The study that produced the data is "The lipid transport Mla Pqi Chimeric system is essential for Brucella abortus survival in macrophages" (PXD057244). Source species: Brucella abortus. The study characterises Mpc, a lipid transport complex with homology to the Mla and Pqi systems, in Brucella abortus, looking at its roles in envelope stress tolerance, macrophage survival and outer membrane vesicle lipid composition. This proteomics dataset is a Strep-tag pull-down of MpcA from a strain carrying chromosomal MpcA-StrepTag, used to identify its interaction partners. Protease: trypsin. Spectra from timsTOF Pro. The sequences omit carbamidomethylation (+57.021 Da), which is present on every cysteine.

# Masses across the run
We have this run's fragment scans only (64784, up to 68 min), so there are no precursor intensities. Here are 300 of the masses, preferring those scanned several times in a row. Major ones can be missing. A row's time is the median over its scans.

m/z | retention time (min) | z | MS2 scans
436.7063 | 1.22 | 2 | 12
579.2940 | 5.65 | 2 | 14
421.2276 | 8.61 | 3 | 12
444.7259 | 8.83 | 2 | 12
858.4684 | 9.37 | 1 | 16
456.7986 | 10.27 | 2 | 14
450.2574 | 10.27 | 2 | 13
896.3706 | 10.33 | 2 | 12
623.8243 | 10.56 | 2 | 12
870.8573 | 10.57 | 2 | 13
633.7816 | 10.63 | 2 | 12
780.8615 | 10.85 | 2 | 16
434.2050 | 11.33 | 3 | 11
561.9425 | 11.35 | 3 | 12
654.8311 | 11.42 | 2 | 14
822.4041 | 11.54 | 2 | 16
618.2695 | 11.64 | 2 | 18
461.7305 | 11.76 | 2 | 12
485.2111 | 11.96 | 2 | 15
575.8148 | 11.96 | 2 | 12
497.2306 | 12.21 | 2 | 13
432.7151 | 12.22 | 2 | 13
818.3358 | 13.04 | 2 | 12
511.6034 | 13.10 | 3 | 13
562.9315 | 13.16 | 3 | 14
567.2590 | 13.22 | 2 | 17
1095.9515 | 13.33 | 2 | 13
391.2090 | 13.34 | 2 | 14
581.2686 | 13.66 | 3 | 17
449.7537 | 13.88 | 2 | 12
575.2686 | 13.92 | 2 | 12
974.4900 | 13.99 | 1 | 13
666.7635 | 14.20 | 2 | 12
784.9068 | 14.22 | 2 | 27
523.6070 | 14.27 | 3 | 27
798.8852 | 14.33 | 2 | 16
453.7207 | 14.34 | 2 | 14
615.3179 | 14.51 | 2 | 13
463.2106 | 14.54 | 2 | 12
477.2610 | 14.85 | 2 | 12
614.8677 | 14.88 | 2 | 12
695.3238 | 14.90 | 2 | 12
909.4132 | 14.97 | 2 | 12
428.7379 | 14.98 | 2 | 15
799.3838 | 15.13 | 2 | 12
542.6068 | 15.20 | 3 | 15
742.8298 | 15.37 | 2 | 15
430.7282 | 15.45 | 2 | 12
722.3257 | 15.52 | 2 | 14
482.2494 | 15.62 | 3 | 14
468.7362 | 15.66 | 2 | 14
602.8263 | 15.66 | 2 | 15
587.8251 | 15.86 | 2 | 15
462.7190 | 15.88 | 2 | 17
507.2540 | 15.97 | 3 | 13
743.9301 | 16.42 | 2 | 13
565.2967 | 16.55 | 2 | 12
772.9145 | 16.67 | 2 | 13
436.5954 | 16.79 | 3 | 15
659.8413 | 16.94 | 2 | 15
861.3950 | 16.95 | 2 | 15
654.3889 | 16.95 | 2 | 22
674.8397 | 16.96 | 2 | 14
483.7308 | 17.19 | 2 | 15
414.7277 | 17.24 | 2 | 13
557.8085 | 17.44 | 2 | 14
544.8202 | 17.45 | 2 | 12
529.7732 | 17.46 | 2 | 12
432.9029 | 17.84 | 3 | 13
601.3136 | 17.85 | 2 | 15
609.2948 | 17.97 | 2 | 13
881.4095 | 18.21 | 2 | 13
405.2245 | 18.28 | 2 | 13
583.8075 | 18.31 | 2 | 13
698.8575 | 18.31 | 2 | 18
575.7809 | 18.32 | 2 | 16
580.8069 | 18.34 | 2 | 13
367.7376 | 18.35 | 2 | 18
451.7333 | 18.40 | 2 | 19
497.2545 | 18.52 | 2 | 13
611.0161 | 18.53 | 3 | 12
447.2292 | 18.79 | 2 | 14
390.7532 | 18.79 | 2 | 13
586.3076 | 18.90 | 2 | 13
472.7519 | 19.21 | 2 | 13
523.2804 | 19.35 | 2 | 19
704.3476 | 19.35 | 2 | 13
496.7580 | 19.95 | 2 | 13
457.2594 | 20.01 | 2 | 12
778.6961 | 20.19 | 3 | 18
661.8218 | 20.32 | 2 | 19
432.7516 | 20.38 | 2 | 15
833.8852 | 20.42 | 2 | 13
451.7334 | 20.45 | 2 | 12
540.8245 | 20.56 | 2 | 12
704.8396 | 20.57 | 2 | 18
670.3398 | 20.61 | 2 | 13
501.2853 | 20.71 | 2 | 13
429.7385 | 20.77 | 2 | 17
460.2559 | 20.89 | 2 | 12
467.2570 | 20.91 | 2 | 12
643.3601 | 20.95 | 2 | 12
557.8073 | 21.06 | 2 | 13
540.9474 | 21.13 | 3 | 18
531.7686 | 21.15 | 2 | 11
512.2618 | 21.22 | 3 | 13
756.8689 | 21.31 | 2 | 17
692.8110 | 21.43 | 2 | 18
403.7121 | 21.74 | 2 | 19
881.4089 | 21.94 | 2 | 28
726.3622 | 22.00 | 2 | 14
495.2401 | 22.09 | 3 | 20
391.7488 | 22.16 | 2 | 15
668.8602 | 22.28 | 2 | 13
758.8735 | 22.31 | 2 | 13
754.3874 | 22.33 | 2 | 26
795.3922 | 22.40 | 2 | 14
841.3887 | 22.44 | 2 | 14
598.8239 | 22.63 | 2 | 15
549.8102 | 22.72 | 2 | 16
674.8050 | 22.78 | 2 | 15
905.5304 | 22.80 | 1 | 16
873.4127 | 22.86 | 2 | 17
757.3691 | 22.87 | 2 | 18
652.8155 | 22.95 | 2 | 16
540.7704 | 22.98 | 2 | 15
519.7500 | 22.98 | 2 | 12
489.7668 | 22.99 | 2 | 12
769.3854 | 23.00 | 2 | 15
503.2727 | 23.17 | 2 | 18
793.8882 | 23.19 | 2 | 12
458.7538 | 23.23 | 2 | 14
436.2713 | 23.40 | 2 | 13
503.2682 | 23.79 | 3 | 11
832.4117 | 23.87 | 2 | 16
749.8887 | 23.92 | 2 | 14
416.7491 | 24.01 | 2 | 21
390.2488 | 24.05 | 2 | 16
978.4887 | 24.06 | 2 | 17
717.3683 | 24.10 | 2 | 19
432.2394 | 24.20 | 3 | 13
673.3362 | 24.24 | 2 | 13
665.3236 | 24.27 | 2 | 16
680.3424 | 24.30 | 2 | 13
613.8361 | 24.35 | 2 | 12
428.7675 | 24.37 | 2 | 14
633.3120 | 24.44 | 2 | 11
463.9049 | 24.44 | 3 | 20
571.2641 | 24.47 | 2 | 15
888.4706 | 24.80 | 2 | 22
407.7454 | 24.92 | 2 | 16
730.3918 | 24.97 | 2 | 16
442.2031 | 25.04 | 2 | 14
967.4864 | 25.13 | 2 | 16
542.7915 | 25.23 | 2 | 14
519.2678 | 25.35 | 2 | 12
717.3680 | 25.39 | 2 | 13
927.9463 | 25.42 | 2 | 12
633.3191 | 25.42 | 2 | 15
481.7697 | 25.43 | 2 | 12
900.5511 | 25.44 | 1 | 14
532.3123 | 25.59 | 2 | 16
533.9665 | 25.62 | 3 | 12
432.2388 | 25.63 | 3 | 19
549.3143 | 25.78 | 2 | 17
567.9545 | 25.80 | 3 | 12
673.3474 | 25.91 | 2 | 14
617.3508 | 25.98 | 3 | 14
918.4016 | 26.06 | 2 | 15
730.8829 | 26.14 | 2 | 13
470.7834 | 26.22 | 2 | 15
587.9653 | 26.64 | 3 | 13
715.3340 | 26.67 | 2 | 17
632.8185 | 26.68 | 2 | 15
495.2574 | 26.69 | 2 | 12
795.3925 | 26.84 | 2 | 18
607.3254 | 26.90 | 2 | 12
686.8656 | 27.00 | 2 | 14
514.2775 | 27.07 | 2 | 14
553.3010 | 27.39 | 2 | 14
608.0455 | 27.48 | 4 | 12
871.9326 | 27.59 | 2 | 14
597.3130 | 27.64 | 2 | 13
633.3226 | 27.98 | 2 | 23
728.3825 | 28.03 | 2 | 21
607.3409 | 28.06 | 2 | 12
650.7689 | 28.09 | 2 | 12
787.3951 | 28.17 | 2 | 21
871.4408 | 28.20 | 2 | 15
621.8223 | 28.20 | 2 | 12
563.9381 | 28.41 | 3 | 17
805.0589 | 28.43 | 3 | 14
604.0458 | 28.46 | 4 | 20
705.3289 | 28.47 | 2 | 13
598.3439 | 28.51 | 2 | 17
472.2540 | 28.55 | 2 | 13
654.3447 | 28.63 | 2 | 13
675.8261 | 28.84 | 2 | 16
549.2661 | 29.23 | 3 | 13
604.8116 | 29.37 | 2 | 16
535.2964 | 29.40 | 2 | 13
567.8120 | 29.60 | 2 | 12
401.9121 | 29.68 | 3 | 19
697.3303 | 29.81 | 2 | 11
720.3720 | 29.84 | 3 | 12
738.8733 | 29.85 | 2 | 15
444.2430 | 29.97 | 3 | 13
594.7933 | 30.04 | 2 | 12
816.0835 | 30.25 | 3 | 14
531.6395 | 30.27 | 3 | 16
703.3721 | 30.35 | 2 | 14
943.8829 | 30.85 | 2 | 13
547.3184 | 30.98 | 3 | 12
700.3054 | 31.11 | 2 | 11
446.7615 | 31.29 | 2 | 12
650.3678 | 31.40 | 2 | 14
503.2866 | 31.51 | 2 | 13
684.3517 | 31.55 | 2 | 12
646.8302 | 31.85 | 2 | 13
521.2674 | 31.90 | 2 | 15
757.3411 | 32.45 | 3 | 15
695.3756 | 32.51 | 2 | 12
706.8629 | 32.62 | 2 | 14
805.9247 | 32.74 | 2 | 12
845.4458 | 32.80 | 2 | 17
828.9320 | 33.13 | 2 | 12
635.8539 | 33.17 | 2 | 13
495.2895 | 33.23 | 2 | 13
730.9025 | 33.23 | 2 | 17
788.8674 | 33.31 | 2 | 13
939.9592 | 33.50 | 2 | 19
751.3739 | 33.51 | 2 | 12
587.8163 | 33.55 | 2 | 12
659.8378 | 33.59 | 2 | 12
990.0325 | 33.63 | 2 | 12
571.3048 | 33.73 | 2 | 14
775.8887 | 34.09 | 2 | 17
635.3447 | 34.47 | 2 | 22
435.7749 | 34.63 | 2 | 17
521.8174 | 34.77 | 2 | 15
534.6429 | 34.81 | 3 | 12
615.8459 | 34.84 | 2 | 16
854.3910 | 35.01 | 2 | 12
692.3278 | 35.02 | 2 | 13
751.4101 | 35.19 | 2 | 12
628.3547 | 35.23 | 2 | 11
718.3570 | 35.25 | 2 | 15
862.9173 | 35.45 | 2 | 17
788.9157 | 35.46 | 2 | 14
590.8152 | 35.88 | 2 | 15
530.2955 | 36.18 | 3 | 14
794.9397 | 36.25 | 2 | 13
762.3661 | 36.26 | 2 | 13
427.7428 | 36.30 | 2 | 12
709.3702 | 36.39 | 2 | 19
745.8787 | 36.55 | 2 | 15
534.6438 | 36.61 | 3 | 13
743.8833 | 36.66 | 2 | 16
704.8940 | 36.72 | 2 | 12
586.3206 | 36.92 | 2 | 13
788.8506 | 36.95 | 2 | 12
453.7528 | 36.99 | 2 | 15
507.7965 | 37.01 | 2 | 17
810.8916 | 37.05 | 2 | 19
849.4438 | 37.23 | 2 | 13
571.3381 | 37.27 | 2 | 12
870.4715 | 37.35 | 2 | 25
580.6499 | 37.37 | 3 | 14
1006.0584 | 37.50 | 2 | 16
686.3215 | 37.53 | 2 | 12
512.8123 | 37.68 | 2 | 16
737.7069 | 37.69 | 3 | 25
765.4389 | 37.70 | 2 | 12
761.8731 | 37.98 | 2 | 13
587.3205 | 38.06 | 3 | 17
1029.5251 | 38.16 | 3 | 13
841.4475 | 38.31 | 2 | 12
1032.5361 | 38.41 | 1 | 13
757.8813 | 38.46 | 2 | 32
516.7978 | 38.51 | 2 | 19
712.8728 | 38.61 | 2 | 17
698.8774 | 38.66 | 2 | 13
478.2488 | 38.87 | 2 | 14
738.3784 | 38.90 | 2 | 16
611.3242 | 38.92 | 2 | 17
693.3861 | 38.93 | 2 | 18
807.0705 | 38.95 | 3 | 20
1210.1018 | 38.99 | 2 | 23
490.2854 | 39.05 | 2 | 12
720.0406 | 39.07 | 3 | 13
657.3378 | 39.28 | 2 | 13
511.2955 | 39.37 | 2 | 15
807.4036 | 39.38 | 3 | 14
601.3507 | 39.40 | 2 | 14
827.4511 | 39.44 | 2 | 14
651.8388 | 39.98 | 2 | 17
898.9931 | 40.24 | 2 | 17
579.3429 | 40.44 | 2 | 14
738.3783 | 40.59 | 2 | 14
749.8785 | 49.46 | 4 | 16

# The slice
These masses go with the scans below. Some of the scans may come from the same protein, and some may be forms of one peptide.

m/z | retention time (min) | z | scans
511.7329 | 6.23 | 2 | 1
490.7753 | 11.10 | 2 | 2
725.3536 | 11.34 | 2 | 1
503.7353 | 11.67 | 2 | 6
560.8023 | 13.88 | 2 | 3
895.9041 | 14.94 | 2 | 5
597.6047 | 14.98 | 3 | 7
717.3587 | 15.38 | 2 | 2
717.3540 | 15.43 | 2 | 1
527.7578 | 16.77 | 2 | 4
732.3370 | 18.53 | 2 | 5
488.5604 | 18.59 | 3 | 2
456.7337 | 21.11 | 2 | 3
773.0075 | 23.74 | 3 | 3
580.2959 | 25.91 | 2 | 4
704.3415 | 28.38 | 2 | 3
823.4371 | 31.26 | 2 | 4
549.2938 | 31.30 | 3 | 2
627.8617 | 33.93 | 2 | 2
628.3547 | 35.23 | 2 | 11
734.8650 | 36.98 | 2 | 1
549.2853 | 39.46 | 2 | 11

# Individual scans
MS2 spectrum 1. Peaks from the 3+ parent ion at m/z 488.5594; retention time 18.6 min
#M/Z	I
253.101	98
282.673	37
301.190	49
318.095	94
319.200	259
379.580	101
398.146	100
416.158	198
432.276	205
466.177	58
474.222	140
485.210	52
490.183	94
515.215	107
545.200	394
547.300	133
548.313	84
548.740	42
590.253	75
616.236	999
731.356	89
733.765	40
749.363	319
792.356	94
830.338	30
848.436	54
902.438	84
Best candidate: HDYEAVDSDIATK - confident
Peak assignments: 319.200 y3; 432.276 y4; 547.300 y5; 749.363 y7; 848.436 y8; 416.158 b3; 545.200 b4; 616.236 b5; 830.338 b7; 301.190 y3-H2O; 731.356 y7-H2O; 902.438 y9-NH3; 398.146 b3-H2O; 318.095 int. DSD

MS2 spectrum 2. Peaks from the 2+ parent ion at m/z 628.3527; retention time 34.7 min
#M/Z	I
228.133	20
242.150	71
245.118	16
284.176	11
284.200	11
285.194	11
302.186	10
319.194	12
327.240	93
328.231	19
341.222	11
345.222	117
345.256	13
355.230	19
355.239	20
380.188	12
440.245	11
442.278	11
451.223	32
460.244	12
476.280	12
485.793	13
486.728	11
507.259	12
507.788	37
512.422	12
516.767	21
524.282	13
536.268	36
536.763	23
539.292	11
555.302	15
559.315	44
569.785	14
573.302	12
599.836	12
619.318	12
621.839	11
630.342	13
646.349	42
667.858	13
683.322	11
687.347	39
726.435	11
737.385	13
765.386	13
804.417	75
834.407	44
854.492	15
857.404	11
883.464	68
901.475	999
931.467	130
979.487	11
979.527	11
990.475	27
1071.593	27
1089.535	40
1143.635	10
Best candidate: LAGLPGTSVN(+0.98)GLR - confident
Peak assignments: 345.222 y3; 460.244 y4; 559.315 y5; 646.349 y6; 804.417 y8; 901.475 y9; 507.788 y10^2; 1071.593 y11; 242.150 b3; 355.230 b4; 883.464 y9-H2O; 327.240 a4

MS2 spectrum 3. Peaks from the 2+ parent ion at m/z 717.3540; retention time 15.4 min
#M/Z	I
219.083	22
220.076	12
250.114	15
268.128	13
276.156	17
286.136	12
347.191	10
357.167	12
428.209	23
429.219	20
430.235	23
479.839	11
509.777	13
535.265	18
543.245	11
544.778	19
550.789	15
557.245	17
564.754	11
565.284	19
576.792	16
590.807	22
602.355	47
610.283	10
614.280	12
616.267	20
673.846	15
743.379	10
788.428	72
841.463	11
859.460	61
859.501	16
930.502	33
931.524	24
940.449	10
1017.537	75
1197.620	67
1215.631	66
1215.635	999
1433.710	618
Best candidate: SMPTSAAADRVAEK - confident
Peak assignments: 276.156 y2; 347.191 y3; 602.355 y5; 788.428 y7; 859.460 y8; 430.235 y8^2; 930.502 y9; 1017.537 y10; 1215.631 y12; 673.846 y13^2; 219.083 b2; 841.463 y8-H2O; 550.789 y11-H2O^2; 1197.620 y12-H2O; 557.245 b6-H2O; 535.265 b11-H2O^2; 1433.710 precursor

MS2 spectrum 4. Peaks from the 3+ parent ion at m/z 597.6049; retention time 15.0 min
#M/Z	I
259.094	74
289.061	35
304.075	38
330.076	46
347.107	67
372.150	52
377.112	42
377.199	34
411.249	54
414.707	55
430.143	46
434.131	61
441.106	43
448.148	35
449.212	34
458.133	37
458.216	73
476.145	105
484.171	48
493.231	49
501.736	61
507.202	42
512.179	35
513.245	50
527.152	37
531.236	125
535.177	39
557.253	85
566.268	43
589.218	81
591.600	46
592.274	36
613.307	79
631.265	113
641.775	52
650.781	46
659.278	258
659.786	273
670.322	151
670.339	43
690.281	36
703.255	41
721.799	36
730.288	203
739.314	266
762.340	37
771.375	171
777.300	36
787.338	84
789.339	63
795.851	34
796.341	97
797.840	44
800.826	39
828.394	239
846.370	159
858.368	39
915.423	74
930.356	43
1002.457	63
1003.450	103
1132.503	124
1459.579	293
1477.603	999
Best candidate: VTICGEESSGTGSDHVR - confident
Peak assignments: 411.249 y3; 613.307 y5; 670.322 y6; 771.375 y7; 828.394 y8; 414.707 y8^2; 915.423 y9; 458.216 y9^2; 1002.457 y10; 501.736 y10^2; 659.278 y13^2; 1477.603 y14; 739.314 y14^2; 795.851 y15^2; 846.370 y16^2; 789.339 b7; 449.212 y9-H2O^2; 557.253 y11-H2O^2; 650.781 y13-NH3^2; 1459.579 y14-H2O; 730.288 y14-H2O^2; 787.338 y15-NH3^2; 513.245 b5-H2O; 858.368 b8-H2O; 591.600 precursor-H2O^3; 259.094 int. EE; 476.145 int. CGEE

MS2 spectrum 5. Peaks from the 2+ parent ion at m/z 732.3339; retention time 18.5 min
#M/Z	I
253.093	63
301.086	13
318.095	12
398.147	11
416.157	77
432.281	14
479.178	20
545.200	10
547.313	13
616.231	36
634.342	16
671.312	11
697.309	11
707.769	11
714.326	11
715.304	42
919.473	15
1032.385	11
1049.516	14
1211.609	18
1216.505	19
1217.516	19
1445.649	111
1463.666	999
The same neutral mass as scan 1, in a different charge state and at about the same time. Recurring here: scan 1's b3, b4, b5, y4 and y5.
Best candidate: HDYEAVDSDIATK - confident
Peak assignments: 432.281 y4; 547.313 y5; 634.342 y6; 919.473 y9; 253.093 b2; 416.157 b3; 545.200 b4; 616.231 b5; 715.304 b6; 1032.385 b9; 1216.505 b11; 398.147 b3-H2O; 1463.666 precursor; 318.095 int. DSD; 479.178 int. DYEA; 1217.516 b11 13C

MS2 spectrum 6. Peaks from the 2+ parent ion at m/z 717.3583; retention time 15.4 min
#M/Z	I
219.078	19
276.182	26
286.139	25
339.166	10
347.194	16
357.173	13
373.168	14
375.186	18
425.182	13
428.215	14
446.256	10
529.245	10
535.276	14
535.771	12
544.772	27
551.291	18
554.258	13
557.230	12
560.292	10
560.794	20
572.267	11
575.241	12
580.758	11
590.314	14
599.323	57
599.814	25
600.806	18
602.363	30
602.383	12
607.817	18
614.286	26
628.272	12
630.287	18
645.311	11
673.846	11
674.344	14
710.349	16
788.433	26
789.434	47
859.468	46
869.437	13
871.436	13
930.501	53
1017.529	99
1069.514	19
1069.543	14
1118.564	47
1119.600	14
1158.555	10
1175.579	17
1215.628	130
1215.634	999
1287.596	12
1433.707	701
Same precursor as scan 3 and at about the same time. Recurring here: that scan's y3, y5, y7, y8, y9, y10, y12 and y13^2.
Best candidate: SMPTSAAADRVAEK - confident
Peak assignments: 347.194 y3; 446.256 y4; 602.363 y5; 788.433 y7; 859.468 y8; 930.501 y9; 1017.529 y10; 1118.564 y11; 1215.634 y12; 673.846 y13^2; 219.078 b2; 575.241 b6; 1158.555 b12; 1287.596 b13; 551.291 y11-NH3^2; 599.323 y12-H2O^2; 599.814 y12-NH3^2; 557.230 b6-H2O; 628.272 b7-H2O; 1069.514 b11-H2O; 1433.707 precursor; 286.139 int. PTS; 428.215 int. PTSAA; 674.344 y13^2 13C

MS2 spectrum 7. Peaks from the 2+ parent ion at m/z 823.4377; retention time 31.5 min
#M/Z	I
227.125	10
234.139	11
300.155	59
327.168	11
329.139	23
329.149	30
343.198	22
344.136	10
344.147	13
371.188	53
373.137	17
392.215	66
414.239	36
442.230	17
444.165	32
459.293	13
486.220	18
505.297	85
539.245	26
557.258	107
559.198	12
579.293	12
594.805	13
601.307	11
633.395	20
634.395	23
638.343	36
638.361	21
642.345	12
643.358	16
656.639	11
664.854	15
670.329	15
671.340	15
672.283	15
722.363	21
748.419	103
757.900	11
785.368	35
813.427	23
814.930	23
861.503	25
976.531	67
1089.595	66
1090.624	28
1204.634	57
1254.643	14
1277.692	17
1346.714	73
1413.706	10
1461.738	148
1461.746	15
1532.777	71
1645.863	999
Best candidate: IADAADIDIDKIGTSK - confident
Peak assignments: 392.215 y4; 505.297 y5; 633.395 y6; 748.419 y7; 861.503 y8; 976.531 y9; 1204.634 y11; 638.343 y12^2; 1346.714 y13; 1461.746 y14; 1532.777 y15; 300.155 b3; 371.188 b4; 442.230 b5; 557.258 b6; 785.368 b8; 1254.643 b12; 664.854 y13-H2O^2; 722.363 y14-H2O^2; 539.245 b6-H2O; 343.198 a4; 814.930 precursor-NH3^2; 1645.863 precursor; 344.147 int. DID; 373.137 int. DAAD

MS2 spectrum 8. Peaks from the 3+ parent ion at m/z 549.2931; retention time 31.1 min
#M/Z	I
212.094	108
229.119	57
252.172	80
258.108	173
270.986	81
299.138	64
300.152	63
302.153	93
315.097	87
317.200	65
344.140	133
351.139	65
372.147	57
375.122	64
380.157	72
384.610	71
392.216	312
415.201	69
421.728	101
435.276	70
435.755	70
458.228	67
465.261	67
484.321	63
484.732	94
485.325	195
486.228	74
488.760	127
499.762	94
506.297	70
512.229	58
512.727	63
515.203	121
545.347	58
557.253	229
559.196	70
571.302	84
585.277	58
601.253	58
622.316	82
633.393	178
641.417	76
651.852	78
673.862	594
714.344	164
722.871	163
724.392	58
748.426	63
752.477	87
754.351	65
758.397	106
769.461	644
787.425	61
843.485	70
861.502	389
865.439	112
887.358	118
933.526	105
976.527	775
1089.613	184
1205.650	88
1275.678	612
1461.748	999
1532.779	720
Same neutral mass as scan 7, in a different charge state and at about the same time. Recurring here: scan 7's b6, y4, y6, y7, y8, y9, y14 and y15.
Best candidate: IADAADIDIDKIGTSK - confident
Peak assignments: 392.216 y4; 633.393 y6; 317.200 y6^2; 748.426 y7; 861.502 y8; 976.527 y9; 488.760 y9^2; 1089.613 y10; 1275.678 y12; 673.862 y13^2; 1461.748 y14; 1532.779 y15; 300.152 b3; 557.253 b6; 571.302 b11^2; 843.485 y8-H2O; 722.871 y14-NH3^2; 229.119 int. DI; 258.108 int. ADA

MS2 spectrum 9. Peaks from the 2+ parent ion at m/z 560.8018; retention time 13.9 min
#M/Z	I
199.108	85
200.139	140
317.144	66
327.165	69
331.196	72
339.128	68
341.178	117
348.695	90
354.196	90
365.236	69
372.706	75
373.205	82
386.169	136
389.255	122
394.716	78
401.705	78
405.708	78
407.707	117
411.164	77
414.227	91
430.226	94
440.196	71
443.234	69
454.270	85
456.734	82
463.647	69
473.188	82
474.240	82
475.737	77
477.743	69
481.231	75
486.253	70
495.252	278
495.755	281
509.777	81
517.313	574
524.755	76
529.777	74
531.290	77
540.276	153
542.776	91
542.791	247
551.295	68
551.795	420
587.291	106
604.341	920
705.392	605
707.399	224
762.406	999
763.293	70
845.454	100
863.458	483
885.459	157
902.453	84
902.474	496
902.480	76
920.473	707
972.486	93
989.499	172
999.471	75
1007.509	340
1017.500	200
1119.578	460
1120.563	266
Best candidate: LSGTGTSGATIR - confident
Peak assignments: 389.255 y3; 517.313 y5; 604.341 y6; 705.392 y7; 762.406 y8; 863.458 y9; 920.473 y10; 1007.509 y11; 372.706 y8-H2O^2; 845.454 y9-H2O; 902.474 y10-H2O; 989.499 y11-H2O; 495.252 y11-H2O^2; 495.755 y11-NH3^2; 341.178 b4-H2O; 551.795 precursor-H2O^2; 317.144 int. GTGT

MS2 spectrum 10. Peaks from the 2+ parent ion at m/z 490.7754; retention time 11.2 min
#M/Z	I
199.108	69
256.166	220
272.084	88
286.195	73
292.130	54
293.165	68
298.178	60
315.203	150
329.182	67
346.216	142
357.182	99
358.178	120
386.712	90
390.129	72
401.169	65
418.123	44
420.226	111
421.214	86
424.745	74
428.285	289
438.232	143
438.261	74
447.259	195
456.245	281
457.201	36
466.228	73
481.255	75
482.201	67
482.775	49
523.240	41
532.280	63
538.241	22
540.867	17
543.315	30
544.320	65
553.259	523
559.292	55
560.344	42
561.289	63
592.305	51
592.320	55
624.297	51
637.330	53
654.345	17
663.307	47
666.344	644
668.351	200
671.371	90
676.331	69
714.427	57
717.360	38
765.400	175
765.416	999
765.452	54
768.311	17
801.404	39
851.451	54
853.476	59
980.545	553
Best candidate: SKVIDQYK - confident
Peak assignments: 438.232 y3; 553.259 y4; 666.344 y5; 765.416 y6; 447.259 y7^2; 315.203 b3; 428.285 b4; 543.315 b5; 671.371 b6; 420.226 y3-H2O; 421.214 y3-NH3; 438.261 y7-H2O^2; 199.108 b2-NH3; 298.178 b3-NH3; 654.345 b6-NH3; 980.545 precursor; 292.130 int. QY; 456.245 int. VIDQ

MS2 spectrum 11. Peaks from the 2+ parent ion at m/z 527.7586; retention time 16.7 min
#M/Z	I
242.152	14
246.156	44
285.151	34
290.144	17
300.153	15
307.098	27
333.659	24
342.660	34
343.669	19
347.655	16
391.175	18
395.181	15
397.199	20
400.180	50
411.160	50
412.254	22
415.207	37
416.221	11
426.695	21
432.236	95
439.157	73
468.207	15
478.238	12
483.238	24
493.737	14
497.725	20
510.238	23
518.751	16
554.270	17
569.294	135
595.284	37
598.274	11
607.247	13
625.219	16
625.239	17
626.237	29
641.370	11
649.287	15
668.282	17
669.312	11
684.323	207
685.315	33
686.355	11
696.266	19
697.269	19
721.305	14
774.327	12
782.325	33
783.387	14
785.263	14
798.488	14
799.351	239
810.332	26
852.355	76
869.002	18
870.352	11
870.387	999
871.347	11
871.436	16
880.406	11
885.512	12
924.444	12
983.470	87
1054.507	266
Best candidate: AIADDHWAR - confident
Peak assignments: 246.156 y2; 432.236 y3; 569.294 y4; 285.151 y4^2; 684.323 y5; 342.660 y5^2; 799.351 y6; 400.180 y6^2; 870.387 y7; 983.470 y8; 880.406 b8; 415.207 y3-NH3; 333.659 y5-H2O^2; 782.325 y6-NH3; 391.175 y6-H2O^2; 426.695 y7-H2O^2; 483.238 y8-H2O^2; 468.207 b5-H2O; 518.751 precursor-H2O^2; 1054.507 precursor; 395.181 int. HWA; 439.157 int. ADDH

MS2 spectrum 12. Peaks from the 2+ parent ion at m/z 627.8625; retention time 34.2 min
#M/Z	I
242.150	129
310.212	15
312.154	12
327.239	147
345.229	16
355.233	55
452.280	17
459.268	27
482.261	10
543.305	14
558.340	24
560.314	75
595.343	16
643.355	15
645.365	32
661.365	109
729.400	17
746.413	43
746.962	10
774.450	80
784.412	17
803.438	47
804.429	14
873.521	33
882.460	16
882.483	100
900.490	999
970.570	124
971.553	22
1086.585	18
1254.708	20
Relative to scan 2, the neutral mass is about 0.98 Da lighter. Recurring here: that scan's b3, b4 and y3. Moved by the same mass: that scan's y4 to 459.268, y5 to 558.340, y6 to 645.365, y8 to 803.438, y9 to 900.490.
Best candidate: LAGLPGTSVNGLR - confident
Peak assignments: 345.229 y3; 459.268 y4; 558.340 y5; 645.365 y6; 746.413 y7; 803.438 y8; 900.490 y9; 242.150 b3; 355.233 b4; 452.280 b5; 729.400 y7-NH3; 882.483 y9-H2O; 327.239 a4; 1254.708 precursor
Probable second peptide in the scan: GLDPVITGQLSR, charge 2, m/z 628.35; its peaks: 482.261 b5; 560.314 y5; 595.343 b6; 661.365 y6; 774.450 y7; 873.521 y8; 970.570 y9

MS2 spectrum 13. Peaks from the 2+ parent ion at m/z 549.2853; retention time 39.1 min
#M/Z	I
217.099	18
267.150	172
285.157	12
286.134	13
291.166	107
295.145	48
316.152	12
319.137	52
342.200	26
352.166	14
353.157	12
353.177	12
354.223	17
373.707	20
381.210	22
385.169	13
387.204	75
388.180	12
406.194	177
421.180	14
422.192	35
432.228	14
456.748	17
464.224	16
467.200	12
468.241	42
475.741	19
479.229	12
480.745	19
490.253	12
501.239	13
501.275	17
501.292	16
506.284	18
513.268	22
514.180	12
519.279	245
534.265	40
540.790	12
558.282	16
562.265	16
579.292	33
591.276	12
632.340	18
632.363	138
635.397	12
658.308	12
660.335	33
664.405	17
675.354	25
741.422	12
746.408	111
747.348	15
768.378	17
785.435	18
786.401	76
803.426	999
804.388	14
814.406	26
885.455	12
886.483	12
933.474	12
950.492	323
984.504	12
Best candidate: FFGNLLDSGK - confident
Peak assignments: 291.166 y3; 406.194 y4; 519.279 y5; 632.363 y6; 746.408 y7; 373.707 y7^2; 803.426 y8; 950.492 y9; 295.145 b2; 352.166 b3; 579.292 b5; 388.180 y4-H2O; 786.401 y8-NH3; 933.474 y9-NH3; 562.265 b5-NH3; 675.354 b6-NH3; 267.150 a2; 285.157 int. GNL; 316.152 int. LDS; 432.228 int. FGNL

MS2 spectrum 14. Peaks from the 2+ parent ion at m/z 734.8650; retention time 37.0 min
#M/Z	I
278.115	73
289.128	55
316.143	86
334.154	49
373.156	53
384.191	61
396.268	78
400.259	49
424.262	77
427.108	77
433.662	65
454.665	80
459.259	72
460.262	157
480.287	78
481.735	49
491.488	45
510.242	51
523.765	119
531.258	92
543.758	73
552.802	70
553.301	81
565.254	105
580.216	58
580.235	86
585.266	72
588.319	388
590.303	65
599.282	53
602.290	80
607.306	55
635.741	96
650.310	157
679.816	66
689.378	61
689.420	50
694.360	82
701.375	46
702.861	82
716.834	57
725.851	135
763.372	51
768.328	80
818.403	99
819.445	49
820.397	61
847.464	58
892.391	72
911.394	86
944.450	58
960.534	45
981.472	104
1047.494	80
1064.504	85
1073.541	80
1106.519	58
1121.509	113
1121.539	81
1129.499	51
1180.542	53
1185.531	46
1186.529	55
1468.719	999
Best candidate: LGIGM(+15.99)YETPTGWK - fairly confident
Peak assignments: 588.319 y5; 818.403 y7; 981.472 y8; 1185.531 y10; 1064.504 y9-CH4SO; 702.861 precursor-CH4SO^2; 725.851 precursor-H2O^2; 1468.719 precursor; 1186.529 y10 13C

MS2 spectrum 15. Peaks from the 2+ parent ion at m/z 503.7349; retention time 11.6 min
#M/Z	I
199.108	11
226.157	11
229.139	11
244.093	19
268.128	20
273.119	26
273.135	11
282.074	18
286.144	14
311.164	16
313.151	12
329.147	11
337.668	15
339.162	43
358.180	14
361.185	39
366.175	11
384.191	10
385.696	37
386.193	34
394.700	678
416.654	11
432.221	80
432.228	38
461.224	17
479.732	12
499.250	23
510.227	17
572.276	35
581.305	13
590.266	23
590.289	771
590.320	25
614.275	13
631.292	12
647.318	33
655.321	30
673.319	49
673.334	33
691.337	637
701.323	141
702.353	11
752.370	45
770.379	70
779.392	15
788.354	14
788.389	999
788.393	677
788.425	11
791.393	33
Against scan 3, the neutral mass is about 427.24 Da lighter. Shifted by that mass: that scan's y7 to 361.185 (y3 here), y8 to 432.221 (y4 here), y10 to 590.289 (y6 here), y12 to 788.389 (y8 here).
Best candidate: SMPTSAAADR - confident
Peak assignments: 361.185 y3; 432.221 y4; 590.289 y6; 691.337 y7; 788.389 y8; 394.700 y8^2; 273.119 y2-NH3; 572.276 y6-H2O; 770.379 y8-H2O; 385.696 y8-H2O^2; 199.108 int. PT; 329.147 int. AAAD; 499.250 int. PTSAAA

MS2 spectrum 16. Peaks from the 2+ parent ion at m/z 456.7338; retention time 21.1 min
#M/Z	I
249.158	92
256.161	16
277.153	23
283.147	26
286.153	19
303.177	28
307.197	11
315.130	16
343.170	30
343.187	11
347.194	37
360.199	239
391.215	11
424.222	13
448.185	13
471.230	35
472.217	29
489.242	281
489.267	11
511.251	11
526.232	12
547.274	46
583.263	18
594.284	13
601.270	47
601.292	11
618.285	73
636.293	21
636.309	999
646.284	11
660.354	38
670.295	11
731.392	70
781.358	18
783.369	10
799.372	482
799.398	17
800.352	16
Best candidate: IYFEGGAR - confident
Peak assignments: 303.177 y3; 360.199 y4; 489.242 y5; 636.309 y6; 799.372 y7; 277.153 b2; 424.222 b3; 286.153 y3-NH3; 343.170 y4-NH3; 471.230 y5-H2O; 472.217 y5-NH3; 781.358 y7-H2O; 249.158 a2; 315.130 int. EGGA

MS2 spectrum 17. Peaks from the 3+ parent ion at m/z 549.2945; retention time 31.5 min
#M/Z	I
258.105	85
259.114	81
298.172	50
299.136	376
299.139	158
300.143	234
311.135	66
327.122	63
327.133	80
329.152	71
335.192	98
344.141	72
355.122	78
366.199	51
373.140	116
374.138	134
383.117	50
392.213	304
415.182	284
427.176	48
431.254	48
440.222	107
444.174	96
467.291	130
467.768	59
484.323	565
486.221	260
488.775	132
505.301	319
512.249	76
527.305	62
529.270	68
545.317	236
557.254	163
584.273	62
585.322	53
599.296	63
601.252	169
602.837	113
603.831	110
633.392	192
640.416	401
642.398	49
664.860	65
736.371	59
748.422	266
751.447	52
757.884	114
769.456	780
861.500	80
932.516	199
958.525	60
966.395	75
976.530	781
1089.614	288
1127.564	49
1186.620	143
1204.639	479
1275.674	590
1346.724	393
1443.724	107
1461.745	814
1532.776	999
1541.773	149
Same neutral mass as scan 7, in a different charge state and at about the same time. The peaks in common include that scan's y6, y7, y8, y9, y11, y13, y14 and y15.
Best candidate: IADAADIDIDKIGTSK - confident
Peak assignments: 335.192 y3; 392.213 y4; 505.301 y5; 633.392 y6; 748.422 y7; 861.500 y8; 431.254 y8^2; 976.530 y9; 488.775 y9^2; 1089.614 y10; 545.317 y10^2; 1204.639 y11; 1275.674 y12; 1346.724 y13; 1461.745 y14; 1532.776 y15; 557.254 b6; 366.199 y7-NH3^2; 958.525 y9-H2O; 1186.620 y11-H2O; 664.860 y13-H2O^2; 1443.724 y14-H2O; 757.884 y15-H2O^2; 415.182 int. ADID
Probable second peptide in the scan: YYEGVPVIR, charge 2, m/z 548.30; its peaks: 327.133 b2; 484.323 y4; 640.416 y6; 769.456 y7; 932.516 y8

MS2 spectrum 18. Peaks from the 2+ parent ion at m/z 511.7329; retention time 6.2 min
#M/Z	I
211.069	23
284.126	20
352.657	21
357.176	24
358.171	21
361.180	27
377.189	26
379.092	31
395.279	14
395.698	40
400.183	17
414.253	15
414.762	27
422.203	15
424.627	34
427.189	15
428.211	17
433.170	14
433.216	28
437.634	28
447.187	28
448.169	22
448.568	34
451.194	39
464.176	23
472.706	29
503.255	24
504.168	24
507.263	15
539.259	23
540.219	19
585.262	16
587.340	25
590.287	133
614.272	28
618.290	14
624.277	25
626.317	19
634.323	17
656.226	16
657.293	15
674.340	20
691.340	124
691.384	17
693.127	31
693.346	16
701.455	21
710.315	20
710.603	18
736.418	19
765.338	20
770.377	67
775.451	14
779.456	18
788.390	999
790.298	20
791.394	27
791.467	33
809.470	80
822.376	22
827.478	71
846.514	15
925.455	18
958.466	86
Compared with scan 15, this peptide measures about 16.00 Da heavier. The peaks in common include that scan's y3, y6, y7 and y8.
Best candidate: SM(+15.99)PTSAAADR - confident
Peak assignments: 361.180 y3; 503.255 y5; 590.287 y6; 691.340 y7; 788.390 y8; 433.170 b4; 770.377 y8-H2O; 357.176 int. PTSA; 428.211 int. PTSAA

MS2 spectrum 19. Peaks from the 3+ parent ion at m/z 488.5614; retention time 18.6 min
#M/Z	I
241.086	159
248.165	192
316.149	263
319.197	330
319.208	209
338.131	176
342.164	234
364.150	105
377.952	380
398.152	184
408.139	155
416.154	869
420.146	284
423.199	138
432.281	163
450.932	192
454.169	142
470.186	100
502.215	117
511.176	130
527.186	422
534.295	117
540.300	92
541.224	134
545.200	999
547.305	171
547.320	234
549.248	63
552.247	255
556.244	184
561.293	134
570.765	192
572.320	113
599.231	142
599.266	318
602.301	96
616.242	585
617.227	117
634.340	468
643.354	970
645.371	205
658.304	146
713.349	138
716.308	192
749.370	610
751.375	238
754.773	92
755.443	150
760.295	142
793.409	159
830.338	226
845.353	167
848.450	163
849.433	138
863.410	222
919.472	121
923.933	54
The same precursor as scan 1 and at about the same time. Shared peaks include scan 1's b4, b5, b7, y3, y4, y5, y7 and y8.
Best candidate: HDYEAVDSDIATK - confident
Peak assignments: 248.165 y2; 319.197 y3; 432.281 y4; 547.305 y5; 634.340 y6; 749.370 y7; 848.450 y8; 919.472 y9; 416.154 b3; 545.200 b4; 616.242 b5; 830.338 b7; 398.152 b3-H2O; 527.186 b4-H2O; 316.149 int. SDI; 364.150 int. YEA; 408.139 int. DYE

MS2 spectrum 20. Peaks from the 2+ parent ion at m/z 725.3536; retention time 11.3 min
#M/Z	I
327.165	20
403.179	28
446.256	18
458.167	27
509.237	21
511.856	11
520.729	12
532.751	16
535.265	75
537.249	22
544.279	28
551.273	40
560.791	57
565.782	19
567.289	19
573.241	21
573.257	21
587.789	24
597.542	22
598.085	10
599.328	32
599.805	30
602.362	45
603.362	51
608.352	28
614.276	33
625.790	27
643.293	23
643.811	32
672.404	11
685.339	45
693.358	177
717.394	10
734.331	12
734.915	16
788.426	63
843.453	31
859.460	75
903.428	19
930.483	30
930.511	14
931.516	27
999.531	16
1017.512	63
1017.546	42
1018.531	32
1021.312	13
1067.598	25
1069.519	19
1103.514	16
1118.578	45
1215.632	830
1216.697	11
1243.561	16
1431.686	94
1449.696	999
Compared with scan 6, the neutral mass is about 15.99 Da heavier. The peaks in common include that scan's y4, y5, y7, y8, y9, y10, y11 and y12.
Best candidate: SM(+15.99)PTSAAADRVAEK - confident
Peak assignments: 446.256 y4; 602.362 y5; 717.394 y6; 788.426 y7; 859.460 y8; 930.511 y9; 1017.546 y10; 1118.578 y11; 1215.632 y12; 1103.514 b11; 587.789 b12^2; 999.531 y10-H2O; 551.273 y11-NH3^2; 599.805 y12-NH3^2; 573.241 b6-H2O; 643.293 b13-H2O^2; 693.358 precursor-CH4SO^2; 1449.696 precursor

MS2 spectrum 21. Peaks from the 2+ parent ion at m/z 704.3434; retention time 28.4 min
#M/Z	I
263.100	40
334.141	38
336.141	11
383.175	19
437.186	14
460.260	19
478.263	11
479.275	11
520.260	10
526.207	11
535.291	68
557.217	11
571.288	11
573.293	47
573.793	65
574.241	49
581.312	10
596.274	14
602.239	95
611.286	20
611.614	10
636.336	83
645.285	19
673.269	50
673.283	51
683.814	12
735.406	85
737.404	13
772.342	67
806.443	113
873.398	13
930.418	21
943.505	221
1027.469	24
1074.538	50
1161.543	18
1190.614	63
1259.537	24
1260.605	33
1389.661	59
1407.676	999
Best candidate: FDAMHAVTGPYAK - confident
Peak assignments: 478.263 y4; 535.291 y5; 636.336 y6; 735.406 y7; 806.443 y8; 943.505 y9; 1074.538 y10; 573.293 y11^2; 1260.605 y12; 263.100 b2; 334.141 b3; 602.239 b5; 673.283 b6; 772.342 b7; 873.398 b8; 930.418 b9; 1027.469 b10; 460.260 y4-H2O; 574.241 a5; 645.285 a6; 1407.676 precursor; 573.793 y11^2 13C

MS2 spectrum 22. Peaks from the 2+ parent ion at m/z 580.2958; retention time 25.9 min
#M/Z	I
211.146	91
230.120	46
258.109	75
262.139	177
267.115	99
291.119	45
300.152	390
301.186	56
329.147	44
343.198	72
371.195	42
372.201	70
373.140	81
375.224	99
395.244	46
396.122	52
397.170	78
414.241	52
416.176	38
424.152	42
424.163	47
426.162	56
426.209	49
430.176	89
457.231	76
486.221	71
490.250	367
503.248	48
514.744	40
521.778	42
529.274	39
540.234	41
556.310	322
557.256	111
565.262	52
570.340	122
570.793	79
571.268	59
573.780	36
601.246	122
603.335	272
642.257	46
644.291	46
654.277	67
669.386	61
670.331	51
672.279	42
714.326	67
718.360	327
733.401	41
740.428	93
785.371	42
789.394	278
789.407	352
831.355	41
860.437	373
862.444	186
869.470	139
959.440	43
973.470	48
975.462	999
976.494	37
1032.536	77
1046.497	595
Relative to scan 8, the neutral mass is about 486.28 Da lighter. Shared peaks include scan 8's b3 and b6. Moved by the same mass: scan 8's y7 to 262.139 (y2 here), y8 to 375.224 (y3 here), y9 to 490.250 (y4 here), y10 to 603.335 (y5 here), y12 to 789.394 (y7 here).
Best candidate: IADAADIDIDK - confident
Peak assignments: 262.139 y2; 375.224 y3; 490.250 y4; 603.335 y5; 718.360 y6; 789.394 y7; 860.437 y8; 975.462 y9; 1046.497 y10; 300.152 b3; 371.195 b4; 557.256 b6; 785.371 b8; 514.744 y10-H2O^2; 343.198 a4; 258.109 int. ADA; 329.147 int. ADAA; 457.231 int. DIDI

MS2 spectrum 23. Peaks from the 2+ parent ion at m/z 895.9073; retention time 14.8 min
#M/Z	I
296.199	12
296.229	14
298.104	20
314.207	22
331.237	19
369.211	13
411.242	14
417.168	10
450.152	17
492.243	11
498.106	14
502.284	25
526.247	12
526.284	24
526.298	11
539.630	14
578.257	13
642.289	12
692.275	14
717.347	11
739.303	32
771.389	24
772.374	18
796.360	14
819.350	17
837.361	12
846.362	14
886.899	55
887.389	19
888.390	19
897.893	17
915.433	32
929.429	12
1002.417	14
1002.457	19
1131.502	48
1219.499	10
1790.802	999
Same neutral mass as scan 4, at another charge and at about the same time. Shared peaks include that scan's y3, y7, y9, y10, y14^2 and y16^2.
Best candidate: VTICGEESSGTGSDHVR - confident
Peak assignments: 411.242 y3; 526.284 y4; 771.389 y7; 915.433 y9; 1002.457 y10; 1131.502 y11; 739.303 y14^2; 846.362 y16^2; 314.207 b3; 837.361 y16-H2O^2; 296.199 b3-H2O; 642.289 b6-H2O; 1002.417 b10-H2O; 886.899 precursor-H2O^2; 887.389 precursor-NH3^2; 1790.802 precursor

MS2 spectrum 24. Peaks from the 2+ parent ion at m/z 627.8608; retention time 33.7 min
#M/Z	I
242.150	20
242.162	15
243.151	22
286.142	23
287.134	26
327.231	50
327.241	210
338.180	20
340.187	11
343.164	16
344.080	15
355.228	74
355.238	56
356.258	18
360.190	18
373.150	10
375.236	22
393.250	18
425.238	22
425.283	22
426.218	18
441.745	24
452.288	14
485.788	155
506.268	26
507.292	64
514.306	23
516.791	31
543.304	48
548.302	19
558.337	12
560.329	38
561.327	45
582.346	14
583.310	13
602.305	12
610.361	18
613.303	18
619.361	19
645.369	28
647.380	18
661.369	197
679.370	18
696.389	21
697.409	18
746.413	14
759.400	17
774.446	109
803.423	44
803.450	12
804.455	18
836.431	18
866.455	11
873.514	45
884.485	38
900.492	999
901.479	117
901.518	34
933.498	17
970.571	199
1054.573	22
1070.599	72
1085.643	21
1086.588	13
The same precursor as scan 12. Recurring here: scan 12's b3, b4, b5, y5, y6, y7 and y9.
Best candidate: LAGLPGTSVNGLR - confident
Peak assignments: 558.337 y5; 645.369 y6; 746.413 y7; 900.492 y9; 507.292 y10^2; 1070.599 y11; 242.150 b3; 355.238 b4; 452.288 b5; 610.361 b7; 441.745 y9-H2O^2; 327.241 a4; 343.164 int. PGTS
Probable second peptide in the scan: GLDPVITGQLSR, charge 2, m/z 628.35; its peaks: 286.142 b3; 375.236 y3; 661.369 y6; 696.389 b7; 774.446 y7; 873.514 y8; 970.571 y9

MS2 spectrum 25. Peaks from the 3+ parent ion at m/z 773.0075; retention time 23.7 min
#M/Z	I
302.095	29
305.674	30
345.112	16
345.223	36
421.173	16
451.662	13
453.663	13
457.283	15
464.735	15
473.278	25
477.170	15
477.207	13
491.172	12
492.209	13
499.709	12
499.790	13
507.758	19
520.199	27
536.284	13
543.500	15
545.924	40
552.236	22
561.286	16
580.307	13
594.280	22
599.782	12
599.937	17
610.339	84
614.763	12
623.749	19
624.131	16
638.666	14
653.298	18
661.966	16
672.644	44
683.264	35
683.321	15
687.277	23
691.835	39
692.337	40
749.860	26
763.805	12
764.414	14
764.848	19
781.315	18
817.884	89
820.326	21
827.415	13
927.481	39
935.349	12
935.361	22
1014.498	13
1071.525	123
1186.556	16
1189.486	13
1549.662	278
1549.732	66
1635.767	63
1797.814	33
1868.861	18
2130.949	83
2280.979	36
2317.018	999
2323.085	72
Best candidate: ADDFAYHDPVDGSTSEHQGIR - confident
Peak assignments: 345.223 y3; 473.278 y4; 610.339 y5; 305.674 y5^2; 927.481 y8; 1014.498 y9; 507.758 y9^2; 1071.525 y10; 1186.556 y11; 691.835 y13^2; 817.884 y15^2; 1797.814 y16; 1868.861 y17; 672.644 y18^3; 2130.949 y19; 302.095 b3; 520.199 b5; 683.264 b6; 820.326 b7; 935.349 b8; 623.749 b11^2; 683.321 y13-NH3^2; 492.209 a5; 2317.018 precursor; 692.337 y13^2 13C

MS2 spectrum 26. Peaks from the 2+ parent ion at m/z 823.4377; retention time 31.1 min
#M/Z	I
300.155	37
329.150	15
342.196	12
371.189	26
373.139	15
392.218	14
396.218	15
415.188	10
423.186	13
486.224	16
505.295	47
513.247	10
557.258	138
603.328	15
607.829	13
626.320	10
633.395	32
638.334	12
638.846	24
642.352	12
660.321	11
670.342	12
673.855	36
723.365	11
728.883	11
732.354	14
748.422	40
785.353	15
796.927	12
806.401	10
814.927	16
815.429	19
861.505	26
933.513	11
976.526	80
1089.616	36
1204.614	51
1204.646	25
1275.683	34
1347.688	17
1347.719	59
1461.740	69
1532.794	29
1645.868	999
The same precursor as scan 7 and at about the same time. Recurring here: scan 7's y6, y7, y8, y9, y11, y12^2, y14 and y15.
Best candidate: IADAADIDIDKIGTSK - confident
Peak assignments: 392.218 y4; 505.295 y5; 633.395 y6; 748.422 y7; 861.505 y8; 976.526 y9; 1089.616 y10; 1204.646 y11; 1275.683 y12; 638.334 y12^2; 673.855 y13^2; 1461.740 y14; 1532.794 y15; 300.155 b3; 371.189 b4; 557.258 b6; 670.342 b7; 814.927 precursor-NH3^2; 1645.868 precursor; 815.429 precursor-NH3^2 13C

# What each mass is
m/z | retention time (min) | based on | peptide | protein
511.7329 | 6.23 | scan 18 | SM(+15.99)PTSAAADR | pgm
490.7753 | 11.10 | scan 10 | SKVIDQYK | pgm
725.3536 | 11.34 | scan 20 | SM(+15.99)PTSAAADRVAEK | pgm
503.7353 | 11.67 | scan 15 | SMPTSAAADR | pgm
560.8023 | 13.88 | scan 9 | LSGTGTSGATIR | pgm
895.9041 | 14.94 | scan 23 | VTICGEESSGTGSDHVR | pgm
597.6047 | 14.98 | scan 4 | VTICGEESSGTGSDHVR | pgm
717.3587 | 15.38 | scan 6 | SMPTSAAADRVAEK | pgm
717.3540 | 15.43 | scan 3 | SMPTSAAADRVAEK | pgm
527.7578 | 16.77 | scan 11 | AIADDHWAR | pgm
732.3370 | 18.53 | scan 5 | HDYEAVDSDIATK | pgm
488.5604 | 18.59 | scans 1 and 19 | HDYEAVDSDIATK | pgm
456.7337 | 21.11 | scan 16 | IYFEGGAR | pgm
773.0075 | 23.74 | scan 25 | ADDFAYHDPVDGSTSEHQGIR | pgm
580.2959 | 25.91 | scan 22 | IADAADIDIDK | pgm
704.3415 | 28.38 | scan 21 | FDAMHAVTGPYAK | pgm
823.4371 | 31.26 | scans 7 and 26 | IADAADIDIDKIGTSK | pgm
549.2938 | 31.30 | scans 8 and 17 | IADAADIDIDKIGTSK | pgm
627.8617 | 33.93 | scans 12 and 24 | LAGLPGTSVNGLR | pgm
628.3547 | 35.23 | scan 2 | LAGLPGTSVN(+0.98)GLR | pgm
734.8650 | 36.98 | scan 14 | LGIGM(+15.99)YETPTGWK | pgm
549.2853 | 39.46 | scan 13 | FFGNLLDSGK | pgm

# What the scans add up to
- Scans 1, 2, 3, 4, 5, 6, 7, 8, 9, 10, 11, 12, 13, 14, 15, 16, 17, 18, 19, 20, 21, 22, 23, 24, 25 and 26: 15 peptides of phosphoglucomutase (alpha-D-glucose-1,6-bisphosphate-dependent) (pgm, Q57FV8). These scans cover residues 147-170, 210-222, 321-374, 398-406, 415-427, 436-448, 452-480 and 485-496 of its 543 residues.